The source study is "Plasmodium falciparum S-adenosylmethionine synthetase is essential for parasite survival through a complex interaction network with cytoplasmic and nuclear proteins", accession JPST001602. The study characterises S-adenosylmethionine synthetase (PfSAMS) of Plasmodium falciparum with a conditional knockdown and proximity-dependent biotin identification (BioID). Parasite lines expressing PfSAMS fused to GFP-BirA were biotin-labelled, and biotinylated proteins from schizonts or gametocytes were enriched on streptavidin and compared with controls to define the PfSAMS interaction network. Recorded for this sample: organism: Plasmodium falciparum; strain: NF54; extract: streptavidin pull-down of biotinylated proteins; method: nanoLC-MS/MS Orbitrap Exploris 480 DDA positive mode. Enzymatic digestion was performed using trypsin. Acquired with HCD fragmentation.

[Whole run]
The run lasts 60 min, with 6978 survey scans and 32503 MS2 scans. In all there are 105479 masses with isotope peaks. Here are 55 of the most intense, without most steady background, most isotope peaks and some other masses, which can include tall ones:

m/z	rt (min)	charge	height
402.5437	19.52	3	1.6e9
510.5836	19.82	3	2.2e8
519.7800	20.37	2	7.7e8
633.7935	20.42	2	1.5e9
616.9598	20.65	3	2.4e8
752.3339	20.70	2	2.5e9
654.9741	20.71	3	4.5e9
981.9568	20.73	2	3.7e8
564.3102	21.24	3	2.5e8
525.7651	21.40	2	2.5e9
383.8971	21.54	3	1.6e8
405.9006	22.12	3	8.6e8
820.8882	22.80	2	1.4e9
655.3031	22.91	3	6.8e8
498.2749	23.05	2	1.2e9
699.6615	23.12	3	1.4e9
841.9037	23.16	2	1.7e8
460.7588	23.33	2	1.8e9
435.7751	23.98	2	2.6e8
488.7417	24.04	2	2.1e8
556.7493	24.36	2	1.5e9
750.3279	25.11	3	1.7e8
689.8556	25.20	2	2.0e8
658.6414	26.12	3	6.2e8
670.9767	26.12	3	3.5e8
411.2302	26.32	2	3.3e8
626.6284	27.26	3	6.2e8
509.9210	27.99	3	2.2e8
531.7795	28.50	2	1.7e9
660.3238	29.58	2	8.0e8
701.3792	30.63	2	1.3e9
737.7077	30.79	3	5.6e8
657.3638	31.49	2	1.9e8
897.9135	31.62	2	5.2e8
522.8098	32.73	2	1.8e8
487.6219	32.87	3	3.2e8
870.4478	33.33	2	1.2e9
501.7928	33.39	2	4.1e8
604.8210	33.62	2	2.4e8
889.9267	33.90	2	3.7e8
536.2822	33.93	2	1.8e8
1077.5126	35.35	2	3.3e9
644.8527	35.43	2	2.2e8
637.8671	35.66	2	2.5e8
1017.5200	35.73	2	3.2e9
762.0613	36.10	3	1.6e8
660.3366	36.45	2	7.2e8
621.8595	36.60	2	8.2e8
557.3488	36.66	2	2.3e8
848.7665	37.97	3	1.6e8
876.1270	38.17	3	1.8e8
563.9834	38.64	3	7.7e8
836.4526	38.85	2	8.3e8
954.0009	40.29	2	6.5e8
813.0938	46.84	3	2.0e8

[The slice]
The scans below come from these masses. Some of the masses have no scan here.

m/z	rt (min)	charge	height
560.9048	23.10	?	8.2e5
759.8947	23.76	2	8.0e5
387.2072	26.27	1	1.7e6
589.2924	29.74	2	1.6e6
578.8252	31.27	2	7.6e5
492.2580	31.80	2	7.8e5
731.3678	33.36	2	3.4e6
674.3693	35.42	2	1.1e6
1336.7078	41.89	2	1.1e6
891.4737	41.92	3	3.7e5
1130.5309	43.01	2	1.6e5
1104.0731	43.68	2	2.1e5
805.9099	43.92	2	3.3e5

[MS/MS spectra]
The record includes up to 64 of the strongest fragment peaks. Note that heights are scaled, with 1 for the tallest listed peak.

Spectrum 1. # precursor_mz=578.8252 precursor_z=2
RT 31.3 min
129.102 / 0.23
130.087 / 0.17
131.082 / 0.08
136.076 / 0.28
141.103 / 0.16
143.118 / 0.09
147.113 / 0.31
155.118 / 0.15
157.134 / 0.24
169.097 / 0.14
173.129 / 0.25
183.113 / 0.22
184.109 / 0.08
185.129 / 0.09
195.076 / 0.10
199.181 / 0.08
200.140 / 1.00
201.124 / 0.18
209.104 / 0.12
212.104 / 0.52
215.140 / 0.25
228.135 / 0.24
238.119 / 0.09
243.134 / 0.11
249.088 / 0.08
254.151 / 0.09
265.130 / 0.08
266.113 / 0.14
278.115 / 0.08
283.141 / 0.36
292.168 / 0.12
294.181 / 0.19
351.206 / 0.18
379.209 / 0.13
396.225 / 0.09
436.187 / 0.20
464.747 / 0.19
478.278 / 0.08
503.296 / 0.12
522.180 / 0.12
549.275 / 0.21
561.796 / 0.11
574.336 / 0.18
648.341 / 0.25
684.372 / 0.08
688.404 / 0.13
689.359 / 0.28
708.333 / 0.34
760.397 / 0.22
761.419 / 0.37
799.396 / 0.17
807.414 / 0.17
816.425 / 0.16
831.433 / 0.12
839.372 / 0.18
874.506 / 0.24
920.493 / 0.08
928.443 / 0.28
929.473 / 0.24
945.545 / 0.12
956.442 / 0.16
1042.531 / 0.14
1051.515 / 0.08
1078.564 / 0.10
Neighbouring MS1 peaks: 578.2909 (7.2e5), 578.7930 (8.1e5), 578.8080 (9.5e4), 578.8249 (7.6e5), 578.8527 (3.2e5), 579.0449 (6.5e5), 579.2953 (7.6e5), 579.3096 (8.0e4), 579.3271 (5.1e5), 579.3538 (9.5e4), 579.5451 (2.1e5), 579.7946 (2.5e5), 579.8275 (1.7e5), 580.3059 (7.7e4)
Fragment ions:
129.102 y1-H2O
130.087 y1-NH3
147.113 y1
184.109 a2
195.076 b2-NH3
212.104 b2
265.130 b3-H2O
266.113 b3-NH3
283.141 b3
396.225 b4
436.187 y3
549.275 y4
648.341 y5
761.419 y6
874.506 y7
945.545 y8
Assignment: NPALLVLC[+57.0215]EK
Certainty: 99%
Could also be: none

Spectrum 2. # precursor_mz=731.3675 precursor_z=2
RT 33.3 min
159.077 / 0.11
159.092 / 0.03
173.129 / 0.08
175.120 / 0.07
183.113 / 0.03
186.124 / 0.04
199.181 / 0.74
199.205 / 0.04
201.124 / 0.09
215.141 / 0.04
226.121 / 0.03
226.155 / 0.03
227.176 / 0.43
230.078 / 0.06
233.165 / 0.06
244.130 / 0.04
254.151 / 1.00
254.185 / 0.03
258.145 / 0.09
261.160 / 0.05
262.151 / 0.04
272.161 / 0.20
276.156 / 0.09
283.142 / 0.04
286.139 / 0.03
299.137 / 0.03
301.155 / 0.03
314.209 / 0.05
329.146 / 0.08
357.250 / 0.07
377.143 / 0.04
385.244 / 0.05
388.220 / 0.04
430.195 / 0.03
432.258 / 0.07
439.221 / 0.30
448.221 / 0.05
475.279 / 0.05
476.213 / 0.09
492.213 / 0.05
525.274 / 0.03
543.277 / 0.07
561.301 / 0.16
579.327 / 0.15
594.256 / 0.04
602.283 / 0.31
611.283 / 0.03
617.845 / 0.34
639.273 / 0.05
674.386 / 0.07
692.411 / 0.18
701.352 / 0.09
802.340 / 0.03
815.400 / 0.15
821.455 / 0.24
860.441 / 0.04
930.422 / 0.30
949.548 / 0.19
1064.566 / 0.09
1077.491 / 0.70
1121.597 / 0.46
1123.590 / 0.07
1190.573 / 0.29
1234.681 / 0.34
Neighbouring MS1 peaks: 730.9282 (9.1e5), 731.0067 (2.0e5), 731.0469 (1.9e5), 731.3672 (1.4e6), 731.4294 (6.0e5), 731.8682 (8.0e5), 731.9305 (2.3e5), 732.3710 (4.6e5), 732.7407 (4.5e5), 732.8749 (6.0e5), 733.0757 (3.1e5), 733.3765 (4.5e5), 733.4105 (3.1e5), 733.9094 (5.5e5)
Fragment ions:
159.077 b2
173.129 int SL-CO
183.113 int SL-H2O
201.124 int SL
230.078 int DN
233.165 int LF-CO
254.151 b3-H2O
258.145 y2-H2O
261.160 int LF
272.161 b3
276.156 y2
314.209 int SLL
329.146 int DNV
357.250 a4
377.143 int FDN
385.244 b4
439.221 y3
476.213 int FDNV
492.213 int DNVY
602.283 y4
701.352 y5
815.400 y6
930.422 y7
1077.491 y8
1190.573 y9
Assignment: ASLLFDNVYYEK
Certainty: 99%
Could also be: none
Looks chimeric with: LIIGDKEIFGISR, 2+, precursor 730.93. Ions: y1 175.120, b2 227.176, y2 262.151, y4 432.258, y5 579.327, y6 692.411, y7 821.455, y8 949.548, y10 1121.597, y11 1234.681

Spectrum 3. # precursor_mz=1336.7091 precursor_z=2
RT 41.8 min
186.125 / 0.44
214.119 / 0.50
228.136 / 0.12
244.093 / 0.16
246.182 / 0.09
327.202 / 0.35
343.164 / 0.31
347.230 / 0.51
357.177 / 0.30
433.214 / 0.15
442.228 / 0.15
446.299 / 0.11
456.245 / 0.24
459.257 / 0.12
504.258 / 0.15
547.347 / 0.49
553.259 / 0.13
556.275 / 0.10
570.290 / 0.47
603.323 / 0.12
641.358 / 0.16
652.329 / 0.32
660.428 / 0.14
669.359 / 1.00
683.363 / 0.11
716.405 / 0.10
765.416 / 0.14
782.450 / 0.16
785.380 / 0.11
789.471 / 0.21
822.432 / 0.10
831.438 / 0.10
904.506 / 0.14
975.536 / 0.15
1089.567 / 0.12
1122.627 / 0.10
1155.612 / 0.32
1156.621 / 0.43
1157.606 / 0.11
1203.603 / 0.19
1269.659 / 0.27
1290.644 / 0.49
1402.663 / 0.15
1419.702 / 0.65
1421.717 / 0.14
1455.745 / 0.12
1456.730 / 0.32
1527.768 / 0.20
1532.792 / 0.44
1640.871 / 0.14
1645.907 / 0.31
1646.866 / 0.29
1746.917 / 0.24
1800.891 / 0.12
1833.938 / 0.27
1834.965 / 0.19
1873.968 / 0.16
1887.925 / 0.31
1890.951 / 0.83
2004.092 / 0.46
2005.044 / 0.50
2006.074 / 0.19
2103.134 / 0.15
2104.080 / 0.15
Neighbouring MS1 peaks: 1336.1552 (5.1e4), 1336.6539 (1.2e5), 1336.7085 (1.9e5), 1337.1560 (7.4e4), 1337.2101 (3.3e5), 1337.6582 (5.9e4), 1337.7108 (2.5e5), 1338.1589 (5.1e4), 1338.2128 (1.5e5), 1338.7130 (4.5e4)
Fragment ions:
186.125 a2
214.119 b2
244.093 int DQ
246.182 y2
327.202 b3
347.230 y3
357.177 int IDQ
442.228 b4
446.299 y4
456.245 int VIDQ
547.347 y5
553.259 b5-NH3
570.290 b5
641.358 a6
652.329 b6-NH3
660.428 y6
669.359 b6
765.416 b7-NH3
782.450 b7
789.471 y7
822.432 b8-NH3
904.506 y8
975.536 y9
1089.567 y10
1122.627 b11-H2O
1203.603 y11
1290.644 y12
1402.663 y13-NH3
1419.702 y13
1532.792 y14
1746.917 y16
1833.938 y17
1873.968 y18-NH3
1890.951 y18
2103.134 y20
Assignment: NVIDQVIGSTLIESNNADEITVTVK
Certainty: 99%
Could also be: none
Looks chimeric with: NIDTNNISC[+57.0215]LAWNPINDIVASGNR, 2+, precursor 1336.16. Ions: b2 228.136, b3 343.164, y4 433.214, y6 603.323, y7 716.405, b7 785.380, y8 831.438, y11 1155.612, y12 1269.659, y13 1455.745

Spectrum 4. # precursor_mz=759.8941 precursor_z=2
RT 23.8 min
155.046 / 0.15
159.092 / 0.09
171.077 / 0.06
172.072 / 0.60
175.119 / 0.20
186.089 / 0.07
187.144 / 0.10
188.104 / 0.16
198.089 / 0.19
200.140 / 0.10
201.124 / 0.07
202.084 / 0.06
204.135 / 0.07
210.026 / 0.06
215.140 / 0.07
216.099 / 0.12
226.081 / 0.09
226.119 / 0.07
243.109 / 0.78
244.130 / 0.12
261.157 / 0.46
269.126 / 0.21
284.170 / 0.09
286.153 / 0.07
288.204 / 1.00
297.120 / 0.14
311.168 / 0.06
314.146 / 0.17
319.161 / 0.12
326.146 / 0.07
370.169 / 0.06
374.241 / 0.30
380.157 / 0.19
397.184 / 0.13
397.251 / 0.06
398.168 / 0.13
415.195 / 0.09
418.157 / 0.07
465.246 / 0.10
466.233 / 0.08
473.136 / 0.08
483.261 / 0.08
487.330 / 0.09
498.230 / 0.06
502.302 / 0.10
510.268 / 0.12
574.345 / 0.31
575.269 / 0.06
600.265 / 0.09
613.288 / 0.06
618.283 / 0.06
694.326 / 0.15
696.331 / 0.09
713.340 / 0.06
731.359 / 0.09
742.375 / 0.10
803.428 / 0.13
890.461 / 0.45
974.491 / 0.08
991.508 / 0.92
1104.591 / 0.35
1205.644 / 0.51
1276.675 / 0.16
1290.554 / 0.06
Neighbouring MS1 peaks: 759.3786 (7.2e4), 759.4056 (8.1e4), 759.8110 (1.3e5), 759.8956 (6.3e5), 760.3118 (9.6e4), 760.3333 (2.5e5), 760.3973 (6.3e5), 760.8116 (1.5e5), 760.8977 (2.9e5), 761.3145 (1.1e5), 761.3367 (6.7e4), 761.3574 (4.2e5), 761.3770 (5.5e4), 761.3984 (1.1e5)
Fragment ions:
155.046 b2-NH3
172.072 b2
186.089 int NA
187.144 int TI-CO
201.124 int SI
202.084 int SN
215.140 int TI
226.081 b3-NH3
243.109 b3
244.130 y2-NH3
261.157 y2
286.153 a4
297.120 b4-NH3
314.146 b4
374.241 y3
397.184 b5-H2O
398.168 b5-NH3
415.195 b5
418.157 int TSND
487.330 y4
510.268 b6-H2O
803.428 y7
890.461 y8
991.508 y9
1104.591 y10
1205.644 y11
1276.675 y12
Assignment: GNAATITSNDSILNK
Certainty: 99%
Could also be: none

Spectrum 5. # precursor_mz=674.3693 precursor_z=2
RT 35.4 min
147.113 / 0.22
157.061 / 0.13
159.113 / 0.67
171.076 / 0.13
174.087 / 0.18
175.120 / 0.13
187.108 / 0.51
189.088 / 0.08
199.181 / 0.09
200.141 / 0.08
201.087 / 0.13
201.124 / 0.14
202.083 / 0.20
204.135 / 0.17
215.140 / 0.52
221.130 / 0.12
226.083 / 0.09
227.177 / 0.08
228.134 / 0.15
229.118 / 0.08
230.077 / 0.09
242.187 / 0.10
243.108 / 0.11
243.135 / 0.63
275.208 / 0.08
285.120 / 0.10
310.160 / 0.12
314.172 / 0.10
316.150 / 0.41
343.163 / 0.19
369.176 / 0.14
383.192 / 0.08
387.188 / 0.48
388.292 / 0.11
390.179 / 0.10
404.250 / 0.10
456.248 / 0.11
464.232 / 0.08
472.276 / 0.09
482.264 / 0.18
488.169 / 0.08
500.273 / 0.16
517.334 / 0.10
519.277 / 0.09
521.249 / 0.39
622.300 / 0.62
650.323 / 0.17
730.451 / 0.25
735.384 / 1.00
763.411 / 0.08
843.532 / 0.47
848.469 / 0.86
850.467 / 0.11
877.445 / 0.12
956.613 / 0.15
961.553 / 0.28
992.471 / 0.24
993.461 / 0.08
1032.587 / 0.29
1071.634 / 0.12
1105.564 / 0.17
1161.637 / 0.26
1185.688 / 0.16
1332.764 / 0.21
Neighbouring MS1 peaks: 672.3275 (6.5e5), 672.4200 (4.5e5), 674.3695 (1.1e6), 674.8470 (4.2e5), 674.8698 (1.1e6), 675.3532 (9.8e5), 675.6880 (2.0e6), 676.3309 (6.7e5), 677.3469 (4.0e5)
Fragment ions:
159.113 a2
175.120 y1
187.108 b2
199.181 int LI-CO
201.087 int EA
201.124 int VE-CO
215.140 int LT
227.177 int LI
229.118 int VE
314.172 int EAL
316.150 b3
369.176 b4-H2O
387.188 b4
464.232 y4
472.276 y9-H2O++
482.264 b5-H2O
500.273 b5
521.249 y5
622.300 y6
735.384 y7
848.469 y8
961.553 y9
1032.587 y10
1161.637 y11
Assignment: SVEALILTGAMSR
Certainty: 99%
Could also be: none
Looks chimeric with: NSTFNQFNDILNVELKK, 3+, precursor 675.35. Ions: y1 147.113, b2 202.083, y2 275.208, y3 388.292, y4 517.334, y6 730.451, y7 843.532, y8 956.613, y10 1185.688, y11 1332.764

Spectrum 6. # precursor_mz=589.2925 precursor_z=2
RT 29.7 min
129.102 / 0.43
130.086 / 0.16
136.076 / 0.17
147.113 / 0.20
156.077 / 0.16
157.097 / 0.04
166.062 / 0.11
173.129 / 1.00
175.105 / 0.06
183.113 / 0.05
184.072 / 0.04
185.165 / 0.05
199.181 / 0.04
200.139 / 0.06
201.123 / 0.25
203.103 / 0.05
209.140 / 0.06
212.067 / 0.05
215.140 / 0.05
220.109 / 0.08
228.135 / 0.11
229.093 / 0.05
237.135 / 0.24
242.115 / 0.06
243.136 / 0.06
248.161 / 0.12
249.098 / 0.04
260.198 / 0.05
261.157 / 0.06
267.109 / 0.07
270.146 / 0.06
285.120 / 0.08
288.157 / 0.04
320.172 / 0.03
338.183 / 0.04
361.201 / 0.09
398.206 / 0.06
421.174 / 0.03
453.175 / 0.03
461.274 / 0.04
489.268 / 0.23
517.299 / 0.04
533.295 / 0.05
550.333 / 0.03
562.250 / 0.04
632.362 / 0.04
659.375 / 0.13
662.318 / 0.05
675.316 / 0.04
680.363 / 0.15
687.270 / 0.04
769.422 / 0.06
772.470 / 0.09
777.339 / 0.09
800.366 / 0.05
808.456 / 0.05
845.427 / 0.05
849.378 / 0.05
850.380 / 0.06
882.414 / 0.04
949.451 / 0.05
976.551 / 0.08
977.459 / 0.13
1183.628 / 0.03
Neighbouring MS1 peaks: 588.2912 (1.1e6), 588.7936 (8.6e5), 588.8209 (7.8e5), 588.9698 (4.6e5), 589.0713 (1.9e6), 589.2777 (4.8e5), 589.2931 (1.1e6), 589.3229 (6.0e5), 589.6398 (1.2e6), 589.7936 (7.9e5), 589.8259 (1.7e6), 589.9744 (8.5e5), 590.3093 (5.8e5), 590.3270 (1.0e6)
Fragment ions:
136.076 imm. Y
156.077 y1
173.129 a2
183.113 b2-H2O
201.123 b2
267.109 y2-H2O
270.146 b3-H2O
285.120 y2
288.157 b3
398.206 y3
662.318 y5
777.339 y6
977.459 y8
Assignment: SISLDTYIEH
Certainty: 99%
Could also be: none

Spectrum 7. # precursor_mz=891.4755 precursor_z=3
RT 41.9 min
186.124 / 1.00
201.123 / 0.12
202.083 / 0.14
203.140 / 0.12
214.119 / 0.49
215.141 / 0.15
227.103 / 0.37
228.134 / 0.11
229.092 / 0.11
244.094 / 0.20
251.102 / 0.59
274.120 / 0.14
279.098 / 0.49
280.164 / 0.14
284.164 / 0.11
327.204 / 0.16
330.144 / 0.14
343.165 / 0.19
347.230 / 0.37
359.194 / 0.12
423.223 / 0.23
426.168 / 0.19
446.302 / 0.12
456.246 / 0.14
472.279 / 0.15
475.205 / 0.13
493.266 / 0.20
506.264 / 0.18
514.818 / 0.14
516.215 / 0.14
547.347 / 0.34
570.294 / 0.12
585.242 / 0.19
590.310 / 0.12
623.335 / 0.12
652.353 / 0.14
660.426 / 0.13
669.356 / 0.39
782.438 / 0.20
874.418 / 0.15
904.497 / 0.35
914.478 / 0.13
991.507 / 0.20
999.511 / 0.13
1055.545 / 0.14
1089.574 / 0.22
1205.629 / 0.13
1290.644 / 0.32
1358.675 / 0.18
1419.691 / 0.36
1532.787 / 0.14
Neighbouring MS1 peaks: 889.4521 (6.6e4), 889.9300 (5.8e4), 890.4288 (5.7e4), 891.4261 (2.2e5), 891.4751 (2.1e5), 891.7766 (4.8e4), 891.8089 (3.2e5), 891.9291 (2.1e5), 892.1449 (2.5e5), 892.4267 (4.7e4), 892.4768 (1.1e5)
The same neutral mass as scan 3, at another charge and at about the same time. Recurring here: scan 3's y4, y5, y6, y8, y10, y12, y13 and y14.
Fragment ions:
186.124 a2
201.123 int TV
202.083 int SN
214.119 b2
215.141 y4-NH3++
228.134 int QV
229.092 int NN
244.094 int DQ
327.204 b3
343.165 int DQV
347.230 y3
359.194 int IGST
446.302 y4
456.246 int VIDQ
547.347 y5
570.294 b5
660.426 y6
669.356 b6
782.438 b7
904.497 y8
1089.574 y10
1290.644 y12
1419.691 y13
1532.787 y14
Assignment: NVIDQVIGSTLIESNNADEITVTVK
Certainty: 99%
Could also be: none

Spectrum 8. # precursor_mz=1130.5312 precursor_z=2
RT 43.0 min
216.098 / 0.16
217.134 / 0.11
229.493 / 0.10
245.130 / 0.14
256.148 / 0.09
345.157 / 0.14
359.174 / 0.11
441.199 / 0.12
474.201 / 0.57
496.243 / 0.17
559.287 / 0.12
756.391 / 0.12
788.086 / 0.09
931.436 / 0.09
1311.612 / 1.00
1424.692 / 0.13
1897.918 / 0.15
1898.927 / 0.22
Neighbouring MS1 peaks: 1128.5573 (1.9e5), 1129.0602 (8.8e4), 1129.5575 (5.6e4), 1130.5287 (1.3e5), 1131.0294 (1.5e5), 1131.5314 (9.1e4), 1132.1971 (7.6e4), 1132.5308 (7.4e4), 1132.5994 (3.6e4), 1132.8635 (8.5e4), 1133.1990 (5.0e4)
Fragment ions:
216.098 b2
217.134 int FP-CO
245.130 int FP
345.157 b3-H2O
359.174 int PFN
441.199 int PLDD
474.201 int PFND
496.243 y4
756.391 y6
931.436 b8-H2O
1311.612 y11
1424.692 y12
1897.918 y16
1898.927 y16 isotope
Assignment: NTFPFNDIPLDDDFIYGEK
Certainty: 90%
Could also be: none

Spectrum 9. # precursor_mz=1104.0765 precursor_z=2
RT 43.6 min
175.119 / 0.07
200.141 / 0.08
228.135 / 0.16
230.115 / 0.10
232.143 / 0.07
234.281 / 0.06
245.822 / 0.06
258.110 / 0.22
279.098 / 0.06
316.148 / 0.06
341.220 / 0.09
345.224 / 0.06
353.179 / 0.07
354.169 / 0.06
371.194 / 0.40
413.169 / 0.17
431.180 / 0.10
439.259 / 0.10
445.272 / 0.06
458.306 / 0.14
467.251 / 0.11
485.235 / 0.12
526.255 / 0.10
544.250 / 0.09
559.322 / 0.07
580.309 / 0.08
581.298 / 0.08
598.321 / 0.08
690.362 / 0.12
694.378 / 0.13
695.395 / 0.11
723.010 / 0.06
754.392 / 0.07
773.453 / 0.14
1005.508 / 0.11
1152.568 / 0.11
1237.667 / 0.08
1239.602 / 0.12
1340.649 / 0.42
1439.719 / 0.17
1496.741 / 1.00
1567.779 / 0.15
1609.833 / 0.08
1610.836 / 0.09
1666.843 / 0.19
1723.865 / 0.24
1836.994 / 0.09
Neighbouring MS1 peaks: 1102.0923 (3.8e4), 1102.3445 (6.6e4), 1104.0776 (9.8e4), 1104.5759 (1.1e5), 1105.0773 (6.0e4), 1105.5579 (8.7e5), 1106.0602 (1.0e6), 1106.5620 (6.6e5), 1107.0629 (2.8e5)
Fragment ions:
175.119 y1
200.141 int IN-CO
228.135 int IN
230.115 a2
232.143 y2
258.110 b2
341.220 int LIN
345.224 y3
353.179 b3-H2O
354.169 b3-NH3
371.194 b3
431.180 int DSLD
458.306 y4
467.251 b4-NH3
580.309 b5-H2O
581.298 b5-NH3
598.321 b5
694.378 b6-NH3
773.453 y7
1496.741 y13
1609.833 y14
1610.836 y14 isotope
1723.865 y15
Assignment: QELINLPYSNFDSLDLIGR
Certainty: 99%
Could also be: none

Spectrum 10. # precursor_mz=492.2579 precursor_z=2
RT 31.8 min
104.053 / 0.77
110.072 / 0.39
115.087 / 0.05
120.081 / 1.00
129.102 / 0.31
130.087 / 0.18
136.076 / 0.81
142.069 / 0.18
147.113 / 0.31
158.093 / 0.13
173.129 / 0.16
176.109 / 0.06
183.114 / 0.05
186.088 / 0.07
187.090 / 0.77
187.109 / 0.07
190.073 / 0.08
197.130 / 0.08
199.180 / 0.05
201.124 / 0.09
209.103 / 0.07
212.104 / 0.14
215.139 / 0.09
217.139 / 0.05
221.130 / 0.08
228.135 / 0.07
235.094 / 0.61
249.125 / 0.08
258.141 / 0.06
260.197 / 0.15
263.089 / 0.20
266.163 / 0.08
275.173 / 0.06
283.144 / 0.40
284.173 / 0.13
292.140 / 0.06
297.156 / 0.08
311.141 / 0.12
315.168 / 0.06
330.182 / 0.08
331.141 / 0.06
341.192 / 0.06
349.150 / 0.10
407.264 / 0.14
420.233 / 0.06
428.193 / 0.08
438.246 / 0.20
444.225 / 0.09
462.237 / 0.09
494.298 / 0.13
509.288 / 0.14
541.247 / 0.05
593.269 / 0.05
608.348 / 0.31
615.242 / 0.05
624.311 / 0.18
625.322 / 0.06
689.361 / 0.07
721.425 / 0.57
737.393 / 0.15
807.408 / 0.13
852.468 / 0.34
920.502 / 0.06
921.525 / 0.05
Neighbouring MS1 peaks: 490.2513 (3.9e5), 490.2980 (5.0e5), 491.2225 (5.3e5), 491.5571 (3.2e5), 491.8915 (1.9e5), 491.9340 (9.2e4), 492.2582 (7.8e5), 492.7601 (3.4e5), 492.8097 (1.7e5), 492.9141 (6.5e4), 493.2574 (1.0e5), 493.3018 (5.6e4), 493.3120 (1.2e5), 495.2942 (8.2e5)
Fragment ions:
104.053 imm. M
120.081 imm. F
129.102 y1-H2O
130.087 y1-NH3
147.113 y1
228.135 int IN
235.094 a2
260.197 y2
263.089 b2
297.156 int INS-H2O
315.168 int INS
331.141 int NSF-H2O
349.150 int NSF
407.264 y3
462.237 int INSF
494.298 y4
608.348 y5
721.425 y6
852.468 y7
Assignment: MMINSFIK
Certainty: 99%
Could also be: none

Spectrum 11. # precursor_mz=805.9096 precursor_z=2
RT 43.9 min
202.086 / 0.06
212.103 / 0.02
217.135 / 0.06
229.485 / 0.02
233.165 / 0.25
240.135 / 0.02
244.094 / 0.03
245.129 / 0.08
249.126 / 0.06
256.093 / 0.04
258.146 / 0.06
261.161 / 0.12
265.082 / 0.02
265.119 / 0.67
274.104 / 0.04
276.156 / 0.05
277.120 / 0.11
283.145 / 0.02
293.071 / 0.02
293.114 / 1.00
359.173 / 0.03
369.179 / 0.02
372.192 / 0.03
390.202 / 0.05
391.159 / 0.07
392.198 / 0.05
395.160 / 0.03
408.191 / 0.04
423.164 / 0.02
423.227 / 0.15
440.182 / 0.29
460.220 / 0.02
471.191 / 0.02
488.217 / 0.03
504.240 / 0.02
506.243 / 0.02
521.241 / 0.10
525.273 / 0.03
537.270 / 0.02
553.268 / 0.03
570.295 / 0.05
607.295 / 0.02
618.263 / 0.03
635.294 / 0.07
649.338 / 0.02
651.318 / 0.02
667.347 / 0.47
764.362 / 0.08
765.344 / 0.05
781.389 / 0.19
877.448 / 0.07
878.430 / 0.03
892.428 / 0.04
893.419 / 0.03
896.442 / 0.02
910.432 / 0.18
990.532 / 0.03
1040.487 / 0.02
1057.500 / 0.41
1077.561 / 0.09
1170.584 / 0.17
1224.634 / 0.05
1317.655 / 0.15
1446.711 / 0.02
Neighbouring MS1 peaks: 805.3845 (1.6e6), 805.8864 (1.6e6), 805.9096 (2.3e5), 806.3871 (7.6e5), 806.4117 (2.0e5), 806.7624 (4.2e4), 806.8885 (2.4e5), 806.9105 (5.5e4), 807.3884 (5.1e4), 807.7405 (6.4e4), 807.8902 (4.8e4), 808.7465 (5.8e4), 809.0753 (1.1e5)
Fragment ions:
256.093 b3-H2O
274.104 b3
369.179 b4-H2O
408.191 y3
764.362 y6
877.448 y7
990.532 y8
1077.561 y9
1224.634 y10
Assignment: EGSLFSLLENIC[+57.0215]TK
Certainty: 90%
Could also be: none
Looks chimeric with: YEFLFENPFFEK, 2+, precursor 805.38. Ions: y2 276.156, b2 293.114, y3 423.227, b3 440.182, b4 553.268, y4 570.295, y5 667.347, y6 781.389, y7 910.432, y8 1057.500, y9 1170.584, y10 1317.655

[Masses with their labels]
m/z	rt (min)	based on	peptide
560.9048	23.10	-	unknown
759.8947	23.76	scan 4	GNAATITSNDSILNK
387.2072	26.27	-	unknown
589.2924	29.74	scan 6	SISLDTYIEH
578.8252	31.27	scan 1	NPALLVLC[+57.0215]EK
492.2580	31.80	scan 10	MMINSFIK
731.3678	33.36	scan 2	ASLLFDNVYYEK
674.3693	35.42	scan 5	SVEALILTGAMSR
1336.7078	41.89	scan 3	NVIDQVIGSTLIESNNADEITVTVK
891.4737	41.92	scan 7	NVIDQVIGSTLIESNNADEITVTVK
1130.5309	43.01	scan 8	NTFPFNDIPLDDDFIYGEK
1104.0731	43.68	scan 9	QELINLPYSNFDSLDLIGR
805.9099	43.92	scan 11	EGSLFSLLENIC[+57.0215]TK